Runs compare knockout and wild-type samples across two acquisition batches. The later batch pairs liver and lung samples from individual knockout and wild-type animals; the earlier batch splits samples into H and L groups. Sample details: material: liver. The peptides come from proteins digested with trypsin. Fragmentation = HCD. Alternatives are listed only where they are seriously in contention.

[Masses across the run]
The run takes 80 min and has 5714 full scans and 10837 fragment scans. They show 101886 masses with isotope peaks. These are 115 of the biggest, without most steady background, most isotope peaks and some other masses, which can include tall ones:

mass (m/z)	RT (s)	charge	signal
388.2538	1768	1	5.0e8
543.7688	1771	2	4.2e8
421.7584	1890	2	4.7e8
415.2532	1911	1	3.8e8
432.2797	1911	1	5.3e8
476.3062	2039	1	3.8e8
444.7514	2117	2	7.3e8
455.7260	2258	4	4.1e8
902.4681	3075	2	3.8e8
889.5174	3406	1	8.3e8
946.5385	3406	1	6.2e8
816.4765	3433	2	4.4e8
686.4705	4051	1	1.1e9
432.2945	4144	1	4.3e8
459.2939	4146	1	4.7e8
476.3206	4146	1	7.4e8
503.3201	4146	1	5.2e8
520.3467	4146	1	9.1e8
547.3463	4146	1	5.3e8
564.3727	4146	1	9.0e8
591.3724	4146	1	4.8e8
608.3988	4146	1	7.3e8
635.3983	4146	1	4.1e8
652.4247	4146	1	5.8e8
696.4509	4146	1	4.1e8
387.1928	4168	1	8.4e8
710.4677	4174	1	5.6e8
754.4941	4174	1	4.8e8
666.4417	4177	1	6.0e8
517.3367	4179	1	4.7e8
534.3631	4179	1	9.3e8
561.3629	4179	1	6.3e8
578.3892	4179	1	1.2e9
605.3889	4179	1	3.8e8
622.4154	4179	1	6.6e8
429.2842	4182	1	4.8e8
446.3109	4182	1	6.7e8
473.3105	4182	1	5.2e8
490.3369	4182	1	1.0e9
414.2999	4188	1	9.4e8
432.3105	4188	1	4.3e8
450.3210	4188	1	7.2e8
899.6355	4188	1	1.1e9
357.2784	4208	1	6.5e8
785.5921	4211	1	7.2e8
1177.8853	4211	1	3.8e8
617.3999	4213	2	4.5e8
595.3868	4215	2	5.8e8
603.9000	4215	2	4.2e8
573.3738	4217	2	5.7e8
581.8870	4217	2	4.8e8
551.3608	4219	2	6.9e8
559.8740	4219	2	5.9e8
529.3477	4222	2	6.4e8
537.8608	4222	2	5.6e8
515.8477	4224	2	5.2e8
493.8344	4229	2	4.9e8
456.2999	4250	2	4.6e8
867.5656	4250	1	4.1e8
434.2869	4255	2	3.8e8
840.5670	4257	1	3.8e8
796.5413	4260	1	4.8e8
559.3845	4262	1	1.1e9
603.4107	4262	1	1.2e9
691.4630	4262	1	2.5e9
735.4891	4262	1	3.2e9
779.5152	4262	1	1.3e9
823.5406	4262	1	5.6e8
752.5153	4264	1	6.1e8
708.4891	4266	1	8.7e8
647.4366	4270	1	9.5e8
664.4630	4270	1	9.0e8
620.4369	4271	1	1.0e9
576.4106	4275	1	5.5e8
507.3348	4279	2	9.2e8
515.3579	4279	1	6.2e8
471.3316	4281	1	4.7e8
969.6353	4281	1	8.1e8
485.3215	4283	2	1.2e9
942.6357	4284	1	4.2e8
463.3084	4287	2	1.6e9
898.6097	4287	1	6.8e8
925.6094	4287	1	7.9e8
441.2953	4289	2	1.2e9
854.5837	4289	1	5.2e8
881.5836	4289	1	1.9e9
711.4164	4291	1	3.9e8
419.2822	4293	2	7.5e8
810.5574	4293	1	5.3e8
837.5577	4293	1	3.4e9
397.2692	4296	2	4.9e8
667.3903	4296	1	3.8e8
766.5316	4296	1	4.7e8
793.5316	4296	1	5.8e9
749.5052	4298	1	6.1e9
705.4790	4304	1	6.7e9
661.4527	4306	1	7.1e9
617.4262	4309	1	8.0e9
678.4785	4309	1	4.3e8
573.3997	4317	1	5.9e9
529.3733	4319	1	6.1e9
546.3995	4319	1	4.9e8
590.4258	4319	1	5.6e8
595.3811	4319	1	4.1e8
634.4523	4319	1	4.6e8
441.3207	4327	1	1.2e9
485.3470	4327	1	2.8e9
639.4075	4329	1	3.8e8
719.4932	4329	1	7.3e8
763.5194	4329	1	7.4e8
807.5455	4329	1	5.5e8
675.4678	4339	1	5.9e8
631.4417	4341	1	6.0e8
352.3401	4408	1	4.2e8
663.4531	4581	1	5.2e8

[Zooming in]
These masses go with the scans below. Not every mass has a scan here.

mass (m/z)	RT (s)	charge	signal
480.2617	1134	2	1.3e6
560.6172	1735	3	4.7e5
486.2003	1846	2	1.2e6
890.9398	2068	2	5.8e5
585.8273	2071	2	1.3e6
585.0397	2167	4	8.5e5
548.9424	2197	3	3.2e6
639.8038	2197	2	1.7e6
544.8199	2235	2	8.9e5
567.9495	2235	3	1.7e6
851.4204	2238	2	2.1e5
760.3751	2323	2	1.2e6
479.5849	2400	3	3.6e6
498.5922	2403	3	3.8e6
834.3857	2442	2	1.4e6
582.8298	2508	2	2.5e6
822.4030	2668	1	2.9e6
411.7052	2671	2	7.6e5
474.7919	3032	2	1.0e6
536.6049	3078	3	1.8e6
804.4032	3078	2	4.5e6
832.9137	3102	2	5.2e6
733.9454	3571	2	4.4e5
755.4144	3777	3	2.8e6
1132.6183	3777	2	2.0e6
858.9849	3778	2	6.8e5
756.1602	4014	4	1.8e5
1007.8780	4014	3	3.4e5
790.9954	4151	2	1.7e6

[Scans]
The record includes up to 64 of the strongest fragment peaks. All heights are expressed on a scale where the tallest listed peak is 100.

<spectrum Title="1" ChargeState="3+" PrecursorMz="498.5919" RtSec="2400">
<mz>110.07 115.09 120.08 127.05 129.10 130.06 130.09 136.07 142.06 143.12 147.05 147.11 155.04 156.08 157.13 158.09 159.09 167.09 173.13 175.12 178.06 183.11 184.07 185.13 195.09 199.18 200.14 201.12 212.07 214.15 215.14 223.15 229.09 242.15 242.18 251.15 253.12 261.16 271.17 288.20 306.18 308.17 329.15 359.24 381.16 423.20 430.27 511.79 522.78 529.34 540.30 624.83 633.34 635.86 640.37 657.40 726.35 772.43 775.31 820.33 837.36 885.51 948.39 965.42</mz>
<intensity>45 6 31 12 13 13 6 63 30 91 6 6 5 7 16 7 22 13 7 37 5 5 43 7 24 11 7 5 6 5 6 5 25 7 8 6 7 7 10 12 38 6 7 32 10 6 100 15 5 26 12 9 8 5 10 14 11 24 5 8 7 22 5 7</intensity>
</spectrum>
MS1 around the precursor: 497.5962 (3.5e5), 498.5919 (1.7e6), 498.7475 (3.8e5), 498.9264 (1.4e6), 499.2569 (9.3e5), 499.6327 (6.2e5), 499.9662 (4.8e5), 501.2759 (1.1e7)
Putative IDs:
  [+57.0215]-GNWGHLDQVAALR: favoured, 70%
Peak identities: 110.07 (Imm-H), 157.13 (int(AL-CO)), 158.09 (y1-NH3), 159.09 (Imm-W), 167.09 (int(GH-CO)), 175.12 (y1), 185.13 (int(AL)), 195.09 (int(GH)), 212.07 (b2-NH3), 223.15 (int(HL-CO)), 229.09 (b2), 242.15 (int(VAA)), 251.15 (int(HL)), 271.17 (y2-NH3), 288.20 (y2), 308.17 (int(GHL)), 359.24 (y3), 381.16 (int(WGH)), 423.20 (int(GHLD)), 430.27 (y4), 511.79 (y9²⁺), 529.34 (y5), 540.30 (y10²⁺), 624.83 (y11-NH3²⁺), 633.34 (y11²⁺), 640.37 (y6-NH3), 657.40 (y6), 772.43 (y7), 820.33 (b7-NH3), 837.36 (b7), 885.51 (y8), 948.39 (b8-NH3), 965.42 (b8)

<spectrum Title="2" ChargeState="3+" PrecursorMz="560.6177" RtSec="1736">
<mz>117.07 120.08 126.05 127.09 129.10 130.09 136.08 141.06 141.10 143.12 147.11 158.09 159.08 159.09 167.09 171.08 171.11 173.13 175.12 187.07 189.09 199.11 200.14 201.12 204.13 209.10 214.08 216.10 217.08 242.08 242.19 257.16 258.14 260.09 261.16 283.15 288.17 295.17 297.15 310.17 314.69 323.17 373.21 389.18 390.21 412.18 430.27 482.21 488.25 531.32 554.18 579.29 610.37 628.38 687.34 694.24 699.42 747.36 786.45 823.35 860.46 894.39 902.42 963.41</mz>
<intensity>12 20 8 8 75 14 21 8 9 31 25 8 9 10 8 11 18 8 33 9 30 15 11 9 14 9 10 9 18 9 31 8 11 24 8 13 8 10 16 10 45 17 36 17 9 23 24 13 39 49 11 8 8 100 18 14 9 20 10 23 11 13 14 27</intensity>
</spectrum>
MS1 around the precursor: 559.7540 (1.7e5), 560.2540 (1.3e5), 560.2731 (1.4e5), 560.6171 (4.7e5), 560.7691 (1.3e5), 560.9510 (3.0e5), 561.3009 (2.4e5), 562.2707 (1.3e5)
Putative IDs:
  [+57.0215]-VIGHDEDASAPTGVVR: uncertain, 45%
  VIGH[+57.0215]DEDASAPTGVVR: outside chance, 15%
The doubt is over which residue is modified.
Peak identities, assuming the first: 129.10 (a1), 141.06 (int(AS-H2O)), 143.12 (int(IG-CO)), 158.09 (y1-NH3), 159.08 (int(AS)), 171.11 (int(IG)), 175.12 (y1), 187.07 (int(DA)), 199.11 (int(PT)), 242.19 (a2), 257.16 (y2-NH3), 258.14 (int(TGV)), 314.69 (y6²⁺), 412.18 (b7²⁺), 430.27 (y4), 482.21 (b9-H2O²⁺), 531.32 (y5), 579.29 (b5), 610.37 (y6-H2O), 628.38 (y6), 699.42 (y7), 786.45 (y8), 823.35 (b7), 894.39 (b8), 963.41 (b9-H2O)

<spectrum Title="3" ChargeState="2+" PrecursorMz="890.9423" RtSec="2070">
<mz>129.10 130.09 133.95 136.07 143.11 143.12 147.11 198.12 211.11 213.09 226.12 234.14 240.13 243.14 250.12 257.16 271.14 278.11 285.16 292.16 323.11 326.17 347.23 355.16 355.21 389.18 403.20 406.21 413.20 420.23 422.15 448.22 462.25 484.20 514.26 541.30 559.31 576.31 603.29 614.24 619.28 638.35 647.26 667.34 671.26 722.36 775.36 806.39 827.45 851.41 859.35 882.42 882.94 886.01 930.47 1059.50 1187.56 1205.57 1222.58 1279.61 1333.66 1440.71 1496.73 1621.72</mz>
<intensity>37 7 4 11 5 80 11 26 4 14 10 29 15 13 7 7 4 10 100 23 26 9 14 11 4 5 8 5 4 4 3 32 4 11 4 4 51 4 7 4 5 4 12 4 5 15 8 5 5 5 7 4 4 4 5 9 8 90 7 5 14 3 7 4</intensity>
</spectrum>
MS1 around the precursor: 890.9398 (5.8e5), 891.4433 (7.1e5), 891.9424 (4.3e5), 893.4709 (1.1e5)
Putative IDs:
  [+57.0215]-LNYKPQEEYPDLSK: favoured, 70%
Peak identities: 129.10 (y1-H2O), 130.09 (y1-NH3), 136.07 (Imm-Y), 143.12 (a1), 147.11 (y1), 198.12 (int(PQ-CO)), 213.09 (int(PD)), 226.12 (int(PQ)), 234.14 (y2), 250.12 (int(NY-CO)), 257.16 (a2), 278.11 (int(NY)), 285.16 (b2), 292.16 (int(YK)), 326.17 (int(PDL)), 347.23 (y3), 355.16 (int(PQE)), 406.21 (int(NYK)), 413.20 (int(PDLS)), 420.23 (a3), 422.15 (int(EEY)), 448.22 (b3), 462.25 (y4), 484.20 (int(PQEE)), 541.30 (y5-H2O), 559.31 (y5), 576.31 (b4), 603.29 (y10²⁺), 667.34 (y11²⁺), 722.36 (y6), 851.41 (y7), 882.42 (prec-NH3²⁺), 930.47 (b7), 1059.50 (b8), 1187.56 (y10-H2O), 1205.57 (y10), 1222.58 (b9), 1333.66 (y11), 1496.73 (y12)

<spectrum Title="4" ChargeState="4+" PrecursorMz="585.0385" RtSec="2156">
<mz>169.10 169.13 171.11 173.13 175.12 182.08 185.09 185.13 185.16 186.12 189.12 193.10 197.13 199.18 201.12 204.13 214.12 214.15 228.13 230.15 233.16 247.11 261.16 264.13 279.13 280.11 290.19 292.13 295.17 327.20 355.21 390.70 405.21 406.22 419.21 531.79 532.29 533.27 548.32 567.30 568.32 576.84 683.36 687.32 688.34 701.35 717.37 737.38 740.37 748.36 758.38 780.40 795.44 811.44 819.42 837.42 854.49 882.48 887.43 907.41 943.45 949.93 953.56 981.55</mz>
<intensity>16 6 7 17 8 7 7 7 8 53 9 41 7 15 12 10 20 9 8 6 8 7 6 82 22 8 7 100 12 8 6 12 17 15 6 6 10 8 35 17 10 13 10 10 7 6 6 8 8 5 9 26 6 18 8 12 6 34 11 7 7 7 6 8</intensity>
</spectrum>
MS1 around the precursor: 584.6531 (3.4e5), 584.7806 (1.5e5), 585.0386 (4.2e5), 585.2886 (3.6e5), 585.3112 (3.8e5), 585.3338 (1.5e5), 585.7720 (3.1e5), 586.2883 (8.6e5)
Putative IDs:
  NVIIWGNH[+57.0215]SSTQYPDVNHAK: outside chance, 20%
  NVIIWGNHSSTQYPD[+57.0215]VNHAK: outside chance, 15%
The doubt is over which residue is modified.
Peak identities, assuming the first: 186.12 (a2), 201.12 (y2-NH3), 214.12 (b2), 327.20 (b3), 355.21 (y3), 390.70 (y7²⁺), 568.32 (y5), 780.40 (y7), 943.45 (y8)

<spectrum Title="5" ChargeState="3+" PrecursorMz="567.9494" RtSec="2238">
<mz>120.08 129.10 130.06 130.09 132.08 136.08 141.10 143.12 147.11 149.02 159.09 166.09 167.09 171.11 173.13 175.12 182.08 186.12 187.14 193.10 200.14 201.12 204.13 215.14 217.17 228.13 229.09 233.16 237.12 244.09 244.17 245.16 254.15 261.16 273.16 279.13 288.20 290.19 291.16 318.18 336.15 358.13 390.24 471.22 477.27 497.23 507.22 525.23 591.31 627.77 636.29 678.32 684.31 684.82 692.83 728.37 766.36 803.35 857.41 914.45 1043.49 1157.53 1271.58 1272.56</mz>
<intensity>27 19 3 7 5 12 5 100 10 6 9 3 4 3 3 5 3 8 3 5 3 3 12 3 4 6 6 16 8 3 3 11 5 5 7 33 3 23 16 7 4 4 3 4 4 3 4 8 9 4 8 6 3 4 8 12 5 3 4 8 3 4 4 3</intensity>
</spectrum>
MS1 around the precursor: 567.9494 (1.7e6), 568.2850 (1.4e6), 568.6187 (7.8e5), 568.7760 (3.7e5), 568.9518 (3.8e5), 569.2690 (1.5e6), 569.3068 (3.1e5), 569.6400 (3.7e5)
Putative IDs:
  [+57.0215]-IFINNEWHNSVSGK: probable, 85%
Peak identities: 120.08 (Imm-F), 129.10 (y1-H2O), 130.09 (y1-NH3), 143.12 (a1), 147.11 (y1), 159.09 (Imm-W), 171.11 (b1), 186.12 (y2-H2O), 200.14 (int(IN-CO)), 204.13 (y2), 228.13 (int(IN)), 229.09 (int(NN)), 233.16 (int(FI-CO)), 244.09 (int(NE)), 261.16 (int(FI)), 273.16 (y3-H2O), 290.19 (a2), 291.16 (y3), 318.18 (b2), 358.13 (int(NNE)), 390.24 (y4), 471.22 (int(INNE)), 477.27 (y5), 591.31 (y6), 627.77 (y11-NH3²⁺), 636.29 (y11²⁺), 684.31 (y12-NH3²⁺), 692.83 (y12²⁺), 728.37 (y7), 766.36 (y13²⁺), 914.45 (y8), 1043.49 (y9), 1157.53 (y10), 1271.58 (y11)

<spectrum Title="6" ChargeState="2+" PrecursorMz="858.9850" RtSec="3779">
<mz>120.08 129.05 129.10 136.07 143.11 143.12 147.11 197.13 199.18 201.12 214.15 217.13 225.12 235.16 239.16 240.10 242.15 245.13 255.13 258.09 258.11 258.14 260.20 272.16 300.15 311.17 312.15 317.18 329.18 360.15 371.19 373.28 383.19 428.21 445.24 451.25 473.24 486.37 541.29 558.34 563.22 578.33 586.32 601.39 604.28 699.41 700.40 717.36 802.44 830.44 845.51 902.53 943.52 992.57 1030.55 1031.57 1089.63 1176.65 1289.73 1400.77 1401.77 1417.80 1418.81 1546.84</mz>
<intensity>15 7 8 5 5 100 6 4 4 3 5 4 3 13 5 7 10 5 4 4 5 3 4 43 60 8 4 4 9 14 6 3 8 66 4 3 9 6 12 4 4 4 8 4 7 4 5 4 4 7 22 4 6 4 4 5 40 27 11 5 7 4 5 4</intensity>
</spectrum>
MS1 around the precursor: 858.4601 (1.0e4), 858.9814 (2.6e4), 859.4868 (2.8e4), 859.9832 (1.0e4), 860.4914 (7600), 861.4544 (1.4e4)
Putative IDs:
  [+57.0215]-IEQLSPFPFDLLLK: favoured, 75%
Peak identities: 120.08 (Imm-F), 129.10 (y1-H2O), 143.12 (a1), 147.11 (y1), 201.12 (int(LS)), 214.15 (int(QL-CO)), 217.13 (int(PF-CO)), 240.10 (int(EQ-H2O)), 242.15 (int(QL)), 245.13 (int(PF)), 258.11 (int(EQ)), 260.20 (y2), 272.16 (a2), 300.15 (b2), 311.17 (int(QLS-H2O)), 329.18 (int(QLS)), 360.15 (int(PFD)), 371.19 (int(EQL)), 373.28 (y3), 428.21 (b3), 445.24 (int(LSPF)), 473.24 (int(PFDL)), 486.37 (y4), 541.29 (b4), 586.32 (int(PFDLL)), 601.39 (y5), 604.28 (int(PFPFD)), 699.41 (int(PFDLLL)), 700.40 (y12-H2O²⁺), 717.36 (int(PFPFDL)), 845.51 (y7), 992.57 (y8), 1089.63 (y9), 1176.65 (y10), 1289.73 (y11), 1400.77 (y12-NH3), 1401.77 (y12-NH3 M+1), 1417.80 (y12), 1418.81 (y12 M+1), 1546.84 (y13)

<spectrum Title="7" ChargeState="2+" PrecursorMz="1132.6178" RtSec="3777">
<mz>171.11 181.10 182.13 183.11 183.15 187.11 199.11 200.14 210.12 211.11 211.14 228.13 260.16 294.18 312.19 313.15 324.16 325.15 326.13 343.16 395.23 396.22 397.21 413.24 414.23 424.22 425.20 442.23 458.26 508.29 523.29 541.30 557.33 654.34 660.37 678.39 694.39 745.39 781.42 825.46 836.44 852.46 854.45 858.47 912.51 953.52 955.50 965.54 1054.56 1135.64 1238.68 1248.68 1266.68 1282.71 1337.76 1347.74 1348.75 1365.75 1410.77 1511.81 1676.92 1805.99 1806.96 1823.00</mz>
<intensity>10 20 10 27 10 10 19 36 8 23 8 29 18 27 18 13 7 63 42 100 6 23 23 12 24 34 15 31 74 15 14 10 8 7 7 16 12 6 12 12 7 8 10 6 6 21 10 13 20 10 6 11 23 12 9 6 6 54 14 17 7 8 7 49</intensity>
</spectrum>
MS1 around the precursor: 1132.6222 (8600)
Putative IDs:
  QVDVPTLTGAFGILASHVPTLQ: secure, 99%
Peak identities: 171.11 (int(GI)), 181.10 (int(PT-H2O)), 199.11 (int(PT)), 200.14 (a2), 210.12 (b2-H2O), 211.11 (b2-NH3), 228.13 (b2), 260.16 (y2), 294.18 (int(PTL-H2O)), 312.19 (int(PTL)), 324.16 (int(SHV)), 325.15 (b3-H2O), 326.13 (b3-NH3), 343.16 (b3), 413.24 (int(PTLT)), 414.23 (a4), 424.22 (b4-H2O), 425.20 (b4-NH3), 442.23 (b4), 458.26 (y4), 541.30 (int(PTLTGA)), 557.33 (y5), 694.39 (y6), 781.42 (y7), 836.44 (b8-H2O), 852.46 (y8), 854.45 (b8), 965.54 (y9), 1135.64 (y11), 1282.71 (y12), 1410.77 (y14), 1511.81 (y15), 1805.99 (y18-NH3), 1806.96 (b18), 1823.00 (y18)

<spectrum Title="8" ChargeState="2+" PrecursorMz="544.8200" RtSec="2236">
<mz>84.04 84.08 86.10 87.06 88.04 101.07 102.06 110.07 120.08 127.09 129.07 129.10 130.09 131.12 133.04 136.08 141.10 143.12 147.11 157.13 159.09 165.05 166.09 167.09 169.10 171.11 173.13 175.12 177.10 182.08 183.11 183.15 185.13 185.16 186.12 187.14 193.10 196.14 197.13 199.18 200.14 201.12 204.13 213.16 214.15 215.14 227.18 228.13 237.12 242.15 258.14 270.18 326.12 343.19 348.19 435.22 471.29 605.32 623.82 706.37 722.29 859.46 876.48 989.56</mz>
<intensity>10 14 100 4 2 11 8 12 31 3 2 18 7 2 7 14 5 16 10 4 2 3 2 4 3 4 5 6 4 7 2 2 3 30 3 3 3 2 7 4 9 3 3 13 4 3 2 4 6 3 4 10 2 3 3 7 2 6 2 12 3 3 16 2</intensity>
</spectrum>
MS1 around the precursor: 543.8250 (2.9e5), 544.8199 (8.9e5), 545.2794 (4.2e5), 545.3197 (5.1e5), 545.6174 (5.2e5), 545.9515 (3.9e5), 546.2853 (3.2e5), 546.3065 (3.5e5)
Putative IDs:
  VLGLTGISGSGK: secure, 98%
Peak identities: 84.08 (Imm-K-NH3), 86.10 (Imm-L/I), 129.10 (y1-H2O), 130.09 (y1-NH3), 143.12 (int(LG-CO)), 147.11 (y1), 171.11 (int(LG)), 173.13 (int(IS-CO)), 183.11 (int(IS-H2O)), 185.16 (a2), 186.12 (y2-H2O), 187.14 (int(LT-CO)), 197.13 (int(LT-H2O)), 201.12 (int(IS)), 204.13 (y2), 213.16 (b2), 215.14 (int(LT)), 258.14 (int(GIS)), 270.18 (b3), 348.19 (y4), 435.22 (y5), 605.32 (y7), 706.37 (y8), 876.48 (y10), 989.56 (y11)

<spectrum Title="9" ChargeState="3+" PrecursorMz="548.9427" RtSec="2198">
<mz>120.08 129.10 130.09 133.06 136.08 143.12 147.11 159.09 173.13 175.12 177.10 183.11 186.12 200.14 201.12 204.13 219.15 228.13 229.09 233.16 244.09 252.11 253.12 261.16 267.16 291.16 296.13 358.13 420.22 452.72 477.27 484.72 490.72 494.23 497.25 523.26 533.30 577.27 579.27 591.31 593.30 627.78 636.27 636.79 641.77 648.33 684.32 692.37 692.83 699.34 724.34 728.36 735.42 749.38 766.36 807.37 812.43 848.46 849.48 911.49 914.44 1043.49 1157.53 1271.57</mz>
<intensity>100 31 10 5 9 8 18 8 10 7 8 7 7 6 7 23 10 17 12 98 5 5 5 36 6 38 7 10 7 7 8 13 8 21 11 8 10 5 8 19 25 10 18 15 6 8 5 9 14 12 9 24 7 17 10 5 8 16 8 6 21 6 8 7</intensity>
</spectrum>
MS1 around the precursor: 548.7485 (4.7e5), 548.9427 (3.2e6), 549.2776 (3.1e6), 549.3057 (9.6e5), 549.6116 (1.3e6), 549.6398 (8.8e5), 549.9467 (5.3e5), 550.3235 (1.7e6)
Compared with scan 5, this peptide measures about 57.02 Da lighter. The peaks in common include scan 5's y6, y7, y8, y9, y10, y11, y12²⁺ and y13²⁺. Shifted by that mass: scan 5's b2 to 261.16.
Putative IDs:
  IFINNEWHNSVSGK: secure, 99%
Peak identities: 120.08 (Imm-F), 129.10 (y1-H2O), 130.09 (y1-NH3), 147.11 (y1), 159.09 (Imm-W), 186.12 (y2-H2O), 200.14 (int(IN-CO)), 204.13 (y2), 228.13 (int(IN)), 229.09 (int(NN)), 233.16 (a2), 244.09 (int(NE)), 252.11 (int(HN)), 261.16 (b2), 291.16 (y3), 358.13 (int(NNE)), 477.27 (y5), 579.27 (y10²⁺), 591.31 (y6), 627.78 (y11-NH3²⁺), 684.32 (y12-NH3²⁺), 692.83 (y12²⁺), 728.36 (y7), 766.36 (y13²⁺), 914.44 (y8), 1043.49 (y9), 1157.53 (y10), 1271.57 (y11)

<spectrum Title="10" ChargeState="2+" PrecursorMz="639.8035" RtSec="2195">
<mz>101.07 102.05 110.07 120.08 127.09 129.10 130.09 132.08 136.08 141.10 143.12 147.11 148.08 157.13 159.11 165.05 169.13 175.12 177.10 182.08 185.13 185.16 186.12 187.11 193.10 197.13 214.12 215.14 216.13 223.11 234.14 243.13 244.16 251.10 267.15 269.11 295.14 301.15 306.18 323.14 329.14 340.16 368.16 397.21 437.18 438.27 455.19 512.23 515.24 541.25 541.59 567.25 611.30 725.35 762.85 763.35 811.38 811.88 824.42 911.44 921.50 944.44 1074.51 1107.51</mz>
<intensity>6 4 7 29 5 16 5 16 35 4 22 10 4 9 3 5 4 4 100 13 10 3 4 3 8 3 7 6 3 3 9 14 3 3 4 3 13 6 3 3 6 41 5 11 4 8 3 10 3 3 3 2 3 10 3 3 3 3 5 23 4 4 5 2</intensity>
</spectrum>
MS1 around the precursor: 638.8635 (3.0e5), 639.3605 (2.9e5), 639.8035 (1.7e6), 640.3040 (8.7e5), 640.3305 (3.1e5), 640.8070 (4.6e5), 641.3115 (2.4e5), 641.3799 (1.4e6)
Putative IDs:
  [+57.0215]-FYSVNVDYSK: probable, 85%
Peak identities: 120.08 (Imm-F), 129.10 (y1-H2O), 130.09 (y1-NH3), 136.08 (Imm-Y), 147.11 (y1), 159.11 (int(SV-CO)), 177.10 (a1), 186.12 (int(VN-CO)), 187.11 (int(SV)), 214.12 (int(VN)), 216.13 (y2-H2O), 223.11 (int(YS-CO)), 234.14 (y2), 251.10 (int(YS)), 301.15 (int(SVN)), 329.14 (int(NVD)), 340.16 (a2), 368.16 (b2), 397.21 (y3), 437.18 (b3-H2O), 455.19 (b3), 512.23 (y4), 611.30 (y5), 725.35 (y6), 824.42 (y7), 911.44 (y8), 1074.51 (y9)

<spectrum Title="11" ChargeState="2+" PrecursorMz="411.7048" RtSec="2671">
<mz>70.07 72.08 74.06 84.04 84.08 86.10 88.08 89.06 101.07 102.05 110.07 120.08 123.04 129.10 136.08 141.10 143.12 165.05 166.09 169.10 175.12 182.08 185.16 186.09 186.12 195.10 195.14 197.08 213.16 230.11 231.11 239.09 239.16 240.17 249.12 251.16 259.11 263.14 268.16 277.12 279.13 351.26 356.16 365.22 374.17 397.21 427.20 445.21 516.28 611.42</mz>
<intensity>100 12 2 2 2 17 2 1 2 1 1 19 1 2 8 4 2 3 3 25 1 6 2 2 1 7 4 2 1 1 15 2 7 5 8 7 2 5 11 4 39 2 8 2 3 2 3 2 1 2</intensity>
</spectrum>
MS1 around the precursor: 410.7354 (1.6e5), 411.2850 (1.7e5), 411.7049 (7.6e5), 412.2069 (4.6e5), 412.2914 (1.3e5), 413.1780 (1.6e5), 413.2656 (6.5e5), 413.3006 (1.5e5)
Putative IDs:
  EFPAVPY: probable, 95%
Peak identities: 70.07 (Imm-P), 72.08 (Imm-V), 84.04 (Imm-E-H2O), 102.05 (a1), 120.08 (Imm-F), 136.08 (Imm-Y), 141.10 (int(PA-CO)), 169.10 (int(PA)), 182.08 (y1), 249.12 (a2), 259.11 (b2-H2O), 268.16 (int(PAV)), 277.12 (b2), 279.13 (y2), 356.16 (b3-H2O), 365.22 (int(PAVP)), 374.17 (b3), 427.20 (b4-H2O), 445.21 (b4)

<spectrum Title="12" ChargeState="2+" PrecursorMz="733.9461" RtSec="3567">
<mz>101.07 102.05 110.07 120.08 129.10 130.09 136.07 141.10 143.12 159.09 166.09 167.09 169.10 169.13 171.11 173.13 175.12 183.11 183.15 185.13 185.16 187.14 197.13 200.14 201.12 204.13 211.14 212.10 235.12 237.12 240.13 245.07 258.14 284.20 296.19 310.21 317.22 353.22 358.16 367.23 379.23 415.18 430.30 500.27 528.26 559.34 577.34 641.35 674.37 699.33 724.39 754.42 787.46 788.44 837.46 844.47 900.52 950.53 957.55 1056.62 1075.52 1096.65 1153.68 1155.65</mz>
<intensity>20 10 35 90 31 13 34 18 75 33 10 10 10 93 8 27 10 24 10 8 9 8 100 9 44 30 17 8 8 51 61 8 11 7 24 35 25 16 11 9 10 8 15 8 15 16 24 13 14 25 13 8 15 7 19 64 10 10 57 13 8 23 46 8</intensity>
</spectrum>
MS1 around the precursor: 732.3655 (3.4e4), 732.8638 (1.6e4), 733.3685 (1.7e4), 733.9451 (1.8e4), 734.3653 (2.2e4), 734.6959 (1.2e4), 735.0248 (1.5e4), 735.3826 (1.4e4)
Putative IDs: no peptide assigned

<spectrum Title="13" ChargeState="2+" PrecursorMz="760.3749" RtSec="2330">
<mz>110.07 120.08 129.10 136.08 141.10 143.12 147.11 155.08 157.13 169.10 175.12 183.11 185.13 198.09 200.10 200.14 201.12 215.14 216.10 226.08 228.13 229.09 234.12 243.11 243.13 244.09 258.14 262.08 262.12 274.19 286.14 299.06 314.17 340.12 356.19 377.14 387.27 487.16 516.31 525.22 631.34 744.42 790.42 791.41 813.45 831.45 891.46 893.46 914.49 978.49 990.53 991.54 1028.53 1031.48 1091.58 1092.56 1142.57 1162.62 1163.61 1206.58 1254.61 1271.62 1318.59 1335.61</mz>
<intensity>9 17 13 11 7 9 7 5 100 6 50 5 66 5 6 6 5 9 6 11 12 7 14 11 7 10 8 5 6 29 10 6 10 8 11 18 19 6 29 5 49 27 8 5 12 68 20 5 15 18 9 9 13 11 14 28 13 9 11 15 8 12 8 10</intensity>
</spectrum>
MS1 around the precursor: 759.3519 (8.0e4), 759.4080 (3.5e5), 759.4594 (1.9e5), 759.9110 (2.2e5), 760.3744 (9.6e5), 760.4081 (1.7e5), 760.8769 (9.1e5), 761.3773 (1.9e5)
Putative IDs:
  ALENNM[+15.9949]SLDEIVR: secure, 99%
Peak identities: 157.13 (a2), 175.12 (y1), 183.11 (int(SL-H2O)), 185.13 (b2), 201.12 (int(SL)), 215.14 (int(LE-CO)), 216.10 (int(EN-CO)), 226.08 (int(EN-H2O)), 229.09 (int(NN)), 243.13 (int(LE)), 244.09 (int(EN)), 262.08 (int(NM[+15.9949])), 274.19 (y2), 314.17 (b3), 387.27 (y3), 516.31 (y4), 525.22 (b5-NH3), 631.34 (y5), 744.42 (y6), 813.45 (y7-H2O), 831.45 (y7), 914.49 (y8-CH4SO), 978.49 (y8), 1028.53 (y9-CH4SO), 1142.57 (y10-CH4SO), 1206.58 (y10), 1271.62 (y11-CH4SO), 1318.59 (y11-NH3), 1335.61 (y11)

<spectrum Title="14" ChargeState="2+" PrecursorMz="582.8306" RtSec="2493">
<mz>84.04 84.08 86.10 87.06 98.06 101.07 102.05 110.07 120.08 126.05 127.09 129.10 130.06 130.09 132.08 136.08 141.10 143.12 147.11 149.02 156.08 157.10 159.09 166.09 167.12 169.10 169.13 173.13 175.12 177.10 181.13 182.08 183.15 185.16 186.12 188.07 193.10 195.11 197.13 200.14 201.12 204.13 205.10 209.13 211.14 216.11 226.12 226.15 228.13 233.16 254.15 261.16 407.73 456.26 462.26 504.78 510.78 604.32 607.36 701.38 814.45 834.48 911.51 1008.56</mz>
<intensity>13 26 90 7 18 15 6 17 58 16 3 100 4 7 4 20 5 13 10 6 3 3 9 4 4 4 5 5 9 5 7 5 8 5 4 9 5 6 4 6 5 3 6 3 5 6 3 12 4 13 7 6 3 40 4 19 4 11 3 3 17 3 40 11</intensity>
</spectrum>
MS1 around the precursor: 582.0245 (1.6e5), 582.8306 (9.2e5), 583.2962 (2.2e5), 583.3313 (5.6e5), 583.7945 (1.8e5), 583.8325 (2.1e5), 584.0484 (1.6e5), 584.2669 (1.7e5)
Putative IDs:
  [+57.0215]-VPPPLPQFGR: favoured, 75%
Peak identities: 84.04 (Imm-Q-NH3), 86.10 (Imm-L/I), 101.07 (Imm-Q), 120.08 (Imm-F), 129.10 (a1), 157.10 (b1), 167.12 (int(PP-CO)), 175.12 (y1), 177.10 (int(FG-CO)), 183.15 (int(PL-CO)), 195.11 (int(PP)), 205.10 (int(FG)), 211.14 (int(PL)), 226.12 (int(PQ)), 226.15 (a2), 254.15 (b2), 407.73 (y7²⁺), 456.26 (y8²⁺), 504.78 (y9²⁺), 604.32 (y5), 814.45 (y7), 911.51 (y8), 1008.56 (y9)

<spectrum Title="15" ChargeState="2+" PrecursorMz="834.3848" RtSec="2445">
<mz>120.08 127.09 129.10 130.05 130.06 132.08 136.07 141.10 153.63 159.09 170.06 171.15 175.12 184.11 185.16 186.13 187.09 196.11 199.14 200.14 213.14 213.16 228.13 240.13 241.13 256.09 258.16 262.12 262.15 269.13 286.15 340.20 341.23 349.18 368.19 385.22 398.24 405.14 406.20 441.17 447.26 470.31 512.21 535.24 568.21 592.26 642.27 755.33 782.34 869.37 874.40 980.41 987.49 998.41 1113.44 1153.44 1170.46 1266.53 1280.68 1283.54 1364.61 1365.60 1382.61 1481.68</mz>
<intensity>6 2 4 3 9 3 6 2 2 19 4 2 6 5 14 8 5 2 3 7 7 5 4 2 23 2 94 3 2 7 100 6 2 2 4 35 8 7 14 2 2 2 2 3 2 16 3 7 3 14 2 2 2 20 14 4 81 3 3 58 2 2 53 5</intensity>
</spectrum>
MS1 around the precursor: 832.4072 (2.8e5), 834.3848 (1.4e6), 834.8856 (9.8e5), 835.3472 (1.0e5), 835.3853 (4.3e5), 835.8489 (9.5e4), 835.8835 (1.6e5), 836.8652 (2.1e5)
Putative IDs:
  WVVIGDENYGEGSSR: secure, 99%
Peak identities: 136.07 (Imm-Y), 159.09 (Imm-W), 171.15 (int(VV-CO)), 175.12 (y1), 185.16 (int(VI-CO)), 199.14 (int(VV)), 213.16 (int(VI)), 258.16 (a2), 262.15 (y2), 286.15 (b2), 349.18 (y3), 385.22 (b3), 406.20 (y4), 535.24 (y5), 592.26 (y6), 642.27 (y12²⁺), 755.33 (y7), 869.37 (y8), 998.41 (y9), 1113.44 (y10), 1153.44 (y11-NH3), 1170.46 (y11), 1266.53 (y12-NH3), 1283.54 (y12), 1382.61 (y13), 1481.68 (y14)

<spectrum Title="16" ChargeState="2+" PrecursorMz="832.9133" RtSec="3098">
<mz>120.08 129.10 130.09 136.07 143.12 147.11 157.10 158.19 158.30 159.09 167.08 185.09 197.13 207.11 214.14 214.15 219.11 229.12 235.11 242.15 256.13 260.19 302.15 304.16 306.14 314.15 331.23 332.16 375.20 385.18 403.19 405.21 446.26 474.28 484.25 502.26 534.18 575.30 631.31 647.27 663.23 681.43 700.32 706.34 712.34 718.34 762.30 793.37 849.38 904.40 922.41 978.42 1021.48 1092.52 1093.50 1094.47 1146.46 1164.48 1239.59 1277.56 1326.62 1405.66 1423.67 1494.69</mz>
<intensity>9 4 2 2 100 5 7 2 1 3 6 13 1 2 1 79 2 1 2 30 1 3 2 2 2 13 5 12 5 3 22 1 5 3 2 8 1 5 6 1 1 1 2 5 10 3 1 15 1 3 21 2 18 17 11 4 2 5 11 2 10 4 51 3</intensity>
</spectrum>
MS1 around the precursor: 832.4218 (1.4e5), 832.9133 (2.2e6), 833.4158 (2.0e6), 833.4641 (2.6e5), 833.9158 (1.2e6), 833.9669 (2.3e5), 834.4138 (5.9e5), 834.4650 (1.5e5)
Putative IDs:
  [+57.0215]-IAPSFAVESMEDALK: favoured, 80%
Peak identities: 120.08 (Imm-F), 129.10 (y1-H2O), 130.09 (y1-NH3), 143.12 (a1), 147.11 (y1), 157.10 (int(PS-CO)), 167.08 (int(PS-H2O)), 185.09 (int(PS)), 207.11 (int(SF-CO)), 214.15 (a2), 219.11 (int(FA)), 229.12 (int(VE)), 235.11 (int(SF)), 242.15 (b2), 256.13 (int(APS)), 260.19 (y2), 306.14 (int(SFA)), 314.15 (int(PSF-H2O)), 331.23 (y3), 332.16 (int(PSF)), 403.19 (int(APSF)), 405.21 (int(SFAV)), 446.26 (y4), 502.26 (int(PSFAV)), 575.30 (y5), 631.31 (int(PSFAVE)), 706.34 (y6), 712.34 (y13²⁺), 793.37 (y7), 904.40 (y8-H2O), 922.41 (y8), 1021.48 (y9), 1092.52 (y10), 1239.59 (y11), 1326.62 (y12), 1405.66 (y13-H2O), 1423.67 (y13), 1494.69 (y14)

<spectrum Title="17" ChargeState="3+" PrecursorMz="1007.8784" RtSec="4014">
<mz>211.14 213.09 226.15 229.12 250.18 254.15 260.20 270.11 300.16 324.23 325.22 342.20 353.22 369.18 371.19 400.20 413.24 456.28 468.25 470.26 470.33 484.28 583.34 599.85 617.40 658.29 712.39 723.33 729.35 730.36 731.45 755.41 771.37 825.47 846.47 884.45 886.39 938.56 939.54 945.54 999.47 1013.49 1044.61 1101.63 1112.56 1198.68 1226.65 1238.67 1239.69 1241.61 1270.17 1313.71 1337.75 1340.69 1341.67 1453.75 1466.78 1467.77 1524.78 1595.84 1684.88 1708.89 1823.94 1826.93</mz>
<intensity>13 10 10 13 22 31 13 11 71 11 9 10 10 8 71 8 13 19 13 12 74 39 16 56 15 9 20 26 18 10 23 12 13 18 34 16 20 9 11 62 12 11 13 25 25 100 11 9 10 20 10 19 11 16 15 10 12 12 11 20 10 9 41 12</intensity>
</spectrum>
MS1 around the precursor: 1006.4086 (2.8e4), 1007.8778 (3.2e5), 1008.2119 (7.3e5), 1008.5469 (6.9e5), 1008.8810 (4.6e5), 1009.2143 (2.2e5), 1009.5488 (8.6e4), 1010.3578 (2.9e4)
Putative IDs:
  ADIALVELLYHVEELDPGVVDNFPLLK: secure, 99%
Peak identities: 211.14 (int(PL)), 213.09 (int(DP)), 229.12 (int(DI)), 254.15 (int(PGV)), 260.20 (y2), 270.11 (int(DPG)), 300.16 (b3), 324.23 (int(PLL)), 342.20 (int(LVE)), 353.22 (int(PGVV)), 369.18 (int(DPGV)), 371.19 (b4), 400.20 (int(YHV)), 413.24 (int(DIAL)), 456.28 (a5), 468.25 (int(PGVVD)), 470.33 (y4), 484.28 (b5), 583.34 (b6), 599.85 (y11²⁺), 617.40 (y5), 712.39 (b7), 731.45 (y6), 825.47 (b8), 846.47 (y7), 938.56 (b9), 945.54 (y8), 1044.61 (y9), 1101.63 (b10), 1198.68 (y11), 1238.67 (b11), 1239.69 (b11 M+1), 1313.71 (y12), 1337.75 (b12), 1466.78 (b13), 1467.77 (b13 M+1), 1595.84 (b14), 1684.88 (y15), 1823.94 (b16)

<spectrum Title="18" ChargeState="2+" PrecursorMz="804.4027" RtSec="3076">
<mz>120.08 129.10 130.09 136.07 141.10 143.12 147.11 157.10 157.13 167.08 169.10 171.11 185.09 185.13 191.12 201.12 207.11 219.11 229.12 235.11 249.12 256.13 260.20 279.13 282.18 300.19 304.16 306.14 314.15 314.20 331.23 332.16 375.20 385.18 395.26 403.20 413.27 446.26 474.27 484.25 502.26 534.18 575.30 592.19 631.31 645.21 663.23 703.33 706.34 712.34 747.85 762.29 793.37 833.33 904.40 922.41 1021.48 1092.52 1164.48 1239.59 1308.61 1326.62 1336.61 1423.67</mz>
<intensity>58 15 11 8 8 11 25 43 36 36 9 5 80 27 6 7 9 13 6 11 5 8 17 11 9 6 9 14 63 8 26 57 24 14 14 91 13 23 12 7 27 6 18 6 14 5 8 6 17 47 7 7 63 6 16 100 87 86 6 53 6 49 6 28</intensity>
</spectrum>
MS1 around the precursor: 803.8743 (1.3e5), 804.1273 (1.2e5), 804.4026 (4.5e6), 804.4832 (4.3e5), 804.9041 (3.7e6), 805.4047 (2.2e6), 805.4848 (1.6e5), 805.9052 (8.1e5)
Putative IDs:
  IAPSFAVESMEDALK: secure, 99%
Peak identities: 120.08 (Imm-F), 129.10 (y1-H2O), 130.09 (y1-NH3), 141.10 (int(AP-CO)), 143.12 (int(AV-CO)), 147.11 (y1), 157.10 (int(PS-CO)), 157.13 (a2), 167.08 (int(PS-H2O)), 169.10 (int(AP)), 171.11 (int(AV)), 185.09 (int(PS)), 185.13 (b2), 191.12 (int(FA-CO)), 201.12 (int(VE-CO)), 207.11 (int(SF-CO)), 219.11 (int(FA)), 229.12 (int(VE)), 235.11 (int(SF)), 256.13 (int(APS)), 260.20 (y2), 282.18 (b3), 306.14 (int(SFA)), 314.15 (int(PSF-H2O)), 314.20 (y3-NH3), 331.23 (y3), 332.16 (int(PSF)), 403.20 (int(APSF)), 446.26 (y4), 502.26 (int(PSFAV)), 575.30 (y5), 631.31 (int(PSFAVE)), 703.33 (y13-H2O²⁺), 706.34 (y6), 712.34 (y13²⁺), 747.85 (y14²⁺), 793.37 (y7), 904.40 (y8-H2O), 922.41 (y8), 1021.48 (y9), 1092.52 (y10), 1239.59 (y11), 1308.61 (y12-H2O), 1326.62 (y12), 1423.67 (y13)

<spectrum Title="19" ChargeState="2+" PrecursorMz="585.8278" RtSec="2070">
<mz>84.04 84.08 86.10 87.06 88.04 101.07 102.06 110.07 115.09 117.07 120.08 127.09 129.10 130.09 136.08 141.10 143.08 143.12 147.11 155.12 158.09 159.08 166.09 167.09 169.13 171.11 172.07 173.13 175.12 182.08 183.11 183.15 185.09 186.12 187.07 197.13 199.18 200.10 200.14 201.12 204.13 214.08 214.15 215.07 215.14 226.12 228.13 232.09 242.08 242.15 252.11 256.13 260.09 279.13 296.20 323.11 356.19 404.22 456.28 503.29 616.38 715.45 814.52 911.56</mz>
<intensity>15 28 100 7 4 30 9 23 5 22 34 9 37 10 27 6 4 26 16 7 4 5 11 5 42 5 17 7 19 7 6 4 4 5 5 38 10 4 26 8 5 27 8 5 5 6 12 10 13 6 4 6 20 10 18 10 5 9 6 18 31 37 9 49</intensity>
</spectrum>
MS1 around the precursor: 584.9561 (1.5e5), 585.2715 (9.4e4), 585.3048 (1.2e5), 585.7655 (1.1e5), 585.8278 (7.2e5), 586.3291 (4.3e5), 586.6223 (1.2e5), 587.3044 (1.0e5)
Putative IDs:
  [+57.0215]-SDPVVIVSAAR: favoured, 65%
  SD[+57.0215]PVVIVSAAR: outside chance, 5%
The doubt is over which residue is modified.
Peak identities, assuming the first: 86.10 (Imm-L/I), 88.04 (Imm-D), 117.07 (a1), 158.09 (y1-NH3), 175.12 (y1), 232.09 (a2), 242.08 (b2-H2O), 260.09 (b2), 296.20 (int(PVV)), 404.22 (y4), 456.28 (y9²⁺), 503.29 (y5), 616.38 (y6), 715.45 (y7), 814.52 (y8), 911.56 (y9)

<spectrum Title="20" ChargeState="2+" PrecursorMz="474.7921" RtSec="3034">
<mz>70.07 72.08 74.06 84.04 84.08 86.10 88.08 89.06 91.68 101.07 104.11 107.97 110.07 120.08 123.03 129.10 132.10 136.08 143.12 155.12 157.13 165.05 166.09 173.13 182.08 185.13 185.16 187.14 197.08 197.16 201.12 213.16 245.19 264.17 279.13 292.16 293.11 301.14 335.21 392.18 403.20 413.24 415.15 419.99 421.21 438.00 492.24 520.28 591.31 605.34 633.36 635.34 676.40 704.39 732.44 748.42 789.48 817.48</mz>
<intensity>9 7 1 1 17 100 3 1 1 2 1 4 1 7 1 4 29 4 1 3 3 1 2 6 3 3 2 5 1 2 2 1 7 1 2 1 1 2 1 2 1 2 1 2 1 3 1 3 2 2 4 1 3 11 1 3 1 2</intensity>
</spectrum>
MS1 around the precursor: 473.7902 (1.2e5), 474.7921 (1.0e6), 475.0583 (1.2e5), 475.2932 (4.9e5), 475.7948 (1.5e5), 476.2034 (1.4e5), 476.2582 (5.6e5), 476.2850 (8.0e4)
Putative IDs:
  KYEVLALL: secure, 98%
Peak identities: 72.08 (Imm-V), 84.04 (Imm-E-H2O), 84.08 (Imm-K-NH3), 86.10 (Imm-L/I), 132.10 (y1), 136.08 (Imm-Y), 157.13 (int(LA-CO)), 185.13 (int(LA)), 185.16 (int(VL-CO)), 213.16 (int(VL)), 245.19 (y2), 264.17 (a2), 292.16 (b2), 293.11 (int(YE)), 392.18 (int(YEV)), 403.20 (b3-H2O), 413.24 (int(EVLA)), 421.21 (b3), 520.28 (b4), 633.36 (b5), 676.40 (a6), 704.39 (b6), 817.48 (b7)

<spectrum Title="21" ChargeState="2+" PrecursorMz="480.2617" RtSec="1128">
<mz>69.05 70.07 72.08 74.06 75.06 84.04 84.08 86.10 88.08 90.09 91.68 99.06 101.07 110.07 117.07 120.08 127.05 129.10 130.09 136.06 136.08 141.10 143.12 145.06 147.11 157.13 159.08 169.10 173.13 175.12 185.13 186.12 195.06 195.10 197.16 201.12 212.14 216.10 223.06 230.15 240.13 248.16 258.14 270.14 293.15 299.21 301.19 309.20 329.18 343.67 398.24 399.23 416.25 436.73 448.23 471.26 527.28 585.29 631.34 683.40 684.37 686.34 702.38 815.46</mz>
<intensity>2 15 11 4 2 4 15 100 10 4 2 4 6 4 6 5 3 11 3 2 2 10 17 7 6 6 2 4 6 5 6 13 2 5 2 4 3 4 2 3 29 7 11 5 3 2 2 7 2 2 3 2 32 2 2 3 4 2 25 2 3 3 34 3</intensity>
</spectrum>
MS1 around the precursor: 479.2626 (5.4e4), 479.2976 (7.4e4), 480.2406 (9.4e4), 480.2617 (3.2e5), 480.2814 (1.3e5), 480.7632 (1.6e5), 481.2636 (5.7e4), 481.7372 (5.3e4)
Putative IDs:
  GSLASQPATK: secure, 99%
Peak identities: 70.07 (Imm-P), 74.06 (Imm-T), 84.04 (Imm-Q-NH3), 84.08 (Imm-K-NH3), 86.10 (Imm-L/I), 101.07 (Imm-Q), 117.07 (a2), 127.05 (b2-H2O), 129.10 (y1-H2O), 130.09 (y1-NH3), 141.10 (int(PA-CO)), 145.06 (b2), 147.11 (y1), 157.13 (int(LA-CO)), 159.08 (int(AS)), 169.10 (int(PA)), 173.13 (int(SL-CO)), 185.13 (int(LA)), 201.12 (int(SL)), 216.10 (int(SQ)), 230.15 (a3), 240.13 (b3-H2O), 248.16 (y2), 258.14 (b3), 270.14 (int(PAT)), 301.19 (y3-H2O), 329.18 (b4), 398.24 (y4-H2O), 416.25 (y4), 471.26 (prec-H2O²⁺), 527.28 (y5-NH3), 631.34 (y6), 684.37 (y7-H2O), 702.38 (y7), 815.46 (y8)

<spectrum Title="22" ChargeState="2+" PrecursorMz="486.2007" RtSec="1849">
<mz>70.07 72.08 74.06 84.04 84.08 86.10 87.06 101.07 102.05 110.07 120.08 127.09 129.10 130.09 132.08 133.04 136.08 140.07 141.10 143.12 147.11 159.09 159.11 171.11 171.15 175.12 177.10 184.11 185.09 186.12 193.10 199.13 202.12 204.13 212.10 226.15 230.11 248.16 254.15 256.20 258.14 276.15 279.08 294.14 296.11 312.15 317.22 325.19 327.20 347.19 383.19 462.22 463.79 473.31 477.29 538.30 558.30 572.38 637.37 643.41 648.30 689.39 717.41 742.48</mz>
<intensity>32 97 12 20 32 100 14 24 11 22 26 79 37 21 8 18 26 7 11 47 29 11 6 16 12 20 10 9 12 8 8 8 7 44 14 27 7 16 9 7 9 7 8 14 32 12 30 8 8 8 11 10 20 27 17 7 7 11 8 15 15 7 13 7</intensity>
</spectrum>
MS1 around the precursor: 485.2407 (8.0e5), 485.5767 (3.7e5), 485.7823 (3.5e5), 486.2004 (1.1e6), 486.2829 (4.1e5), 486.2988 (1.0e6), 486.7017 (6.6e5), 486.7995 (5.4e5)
Putative IDs:
  C[+57.0215]YWDAEK: probable, 90%
Peak identities: 84.04 (Imm-E-H2O), 84.08 (Imm-K-NH3), 102.05 (Imm-E), 129.10 (y1-H2O), 130.09 (y1-NH3), 133.04 (a1), 136.08 (Imm-Y), 147.11 (y1), 159.09 (Imm-W), 258.14 (y2-H2O), 276.15 (y2), 296.11 (a2), 347.19 (y3), 462.22 (y4), 648.30 (y5)

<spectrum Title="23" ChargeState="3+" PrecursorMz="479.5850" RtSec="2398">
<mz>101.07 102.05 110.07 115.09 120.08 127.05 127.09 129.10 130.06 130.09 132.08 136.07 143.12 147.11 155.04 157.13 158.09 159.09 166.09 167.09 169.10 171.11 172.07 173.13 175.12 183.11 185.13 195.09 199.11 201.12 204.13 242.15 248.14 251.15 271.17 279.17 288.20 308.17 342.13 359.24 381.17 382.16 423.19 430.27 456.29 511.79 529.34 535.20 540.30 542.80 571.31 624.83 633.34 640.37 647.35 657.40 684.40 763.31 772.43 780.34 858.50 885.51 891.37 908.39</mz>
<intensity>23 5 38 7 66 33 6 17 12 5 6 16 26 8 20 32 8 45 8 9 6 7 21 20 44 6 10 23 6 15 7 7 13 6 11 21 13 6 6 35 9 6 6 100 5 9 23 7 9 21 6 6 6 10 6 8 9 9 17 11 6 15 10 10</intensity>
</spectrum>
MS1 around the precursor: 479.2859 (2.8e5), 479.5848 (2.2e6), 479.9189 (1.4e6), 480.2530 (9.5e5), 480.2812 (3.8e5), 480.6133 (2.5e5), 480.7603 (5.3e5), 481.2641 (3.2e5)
Putative IDs:
  GNWGHLDQVAALR: secure, 99%
Peak identities: 101.07 (Imm-Q), 110.07 (Imm-H), 143.12 (int(VA-CO)), 155.04 (b2-NH3), 157.13 (int(AL-CO)), 158.09 (y1-NH3), 159.09 (Imm-W), 167.09 (int(GH-CO)), 171.11 (int(VA)), 172.07 (b2), 175.12 (y1), 185.13 (int(AL)), 195.09 (int(GH)), 242.15 (int(VAA)), 251.15 (int(HL)), 271.17 (y2-NH3), 288.20 (y2), 308.17 (int(GHL)), 359.24 (y3), 381.17 (int(WGH)), 382.16 (b7-NH3²⁺), 423.19 (int(GHLD)), 430.27 (y4), 511.79 (y9²⁺), 529.34 (y5), 535.20 (b5-NH3), 540.30 (y10²⁺), 624.83 (y11-NH3²⁺), 633.34 (y11²⁺), 640.37 (y6-NH3), 657.40 (y6), 763.31 (b7-NH3), 772.43 (y7), 780.34 (b7), 885.51 (y8), 891.37 (b8-NH3), 908.39 (b8)

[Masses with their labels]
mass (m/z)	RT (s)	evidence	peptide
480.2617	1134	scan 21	GSLASQPATK
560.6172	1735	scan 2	[+57.0215]-VIGHDEDASAPTGVVR (only a guess)
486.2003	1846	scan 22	C[+57.0215]YWDAEK
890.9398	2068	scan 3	[+57.0215]-LNYKPQEEYPDLSK (uncertain)
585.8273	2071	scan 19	[+57.0215]-SDPVVIVSAAR (uncertain)
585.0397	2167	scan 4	NVIIWGNH[+57.0215]SSTQYPDVNHAK (only a guess)
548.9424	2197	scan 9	IFINNEWHNSVSGK
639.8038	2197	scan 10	[+57.0215]-FYSVNVDYSK
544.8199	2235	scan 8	VLGLTGISGSGK
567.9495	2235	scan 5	[+57.0215]-IFINNEWHNSVSGK
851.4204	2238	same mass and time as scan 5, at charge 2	[+57.0215]-IFINNEWHNSVSGK
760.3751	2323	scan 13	ALENNM[+15.9949]SLDEIVR
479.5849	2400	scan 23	GNWGHLDQVAALR
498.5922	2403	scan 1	[+57.0215]-GNWGHLDQVAALR (uncertain)
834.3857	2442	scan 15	WVVIGDENYGEGSSR
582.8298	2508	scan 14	[+57.0215]-VPPPLPQFGR (uncertain)
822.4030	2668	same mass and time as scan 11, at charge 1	EFPAVPY
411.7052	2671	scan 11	EFPAVPY
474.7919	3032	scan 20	KYEVLALL
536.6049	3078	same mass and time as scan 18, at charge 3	IAPSFAVESMEDALK
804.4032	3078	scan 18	IAPSFAVESMEDALK
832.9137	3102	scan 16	[+57.0215]-IAPSFAVESMEDALK (uncertain)
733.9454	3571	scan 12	unknown
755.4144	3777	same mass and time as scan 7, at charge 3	QVDVPTLTGAFGILASHVPTLQ
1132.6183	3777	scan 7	QVDVPTLTGAFGILASHVPTLQ
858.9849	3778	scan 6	[+57.0215]-IEQLSPFPFDLLLK (uncertain)
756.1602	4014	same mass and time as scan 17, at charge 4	ADIALVELLYHVEELDPGVVDNFPLLK
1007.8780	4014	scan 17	ADIALVELLYHVEELDPGVVDNFPLLK
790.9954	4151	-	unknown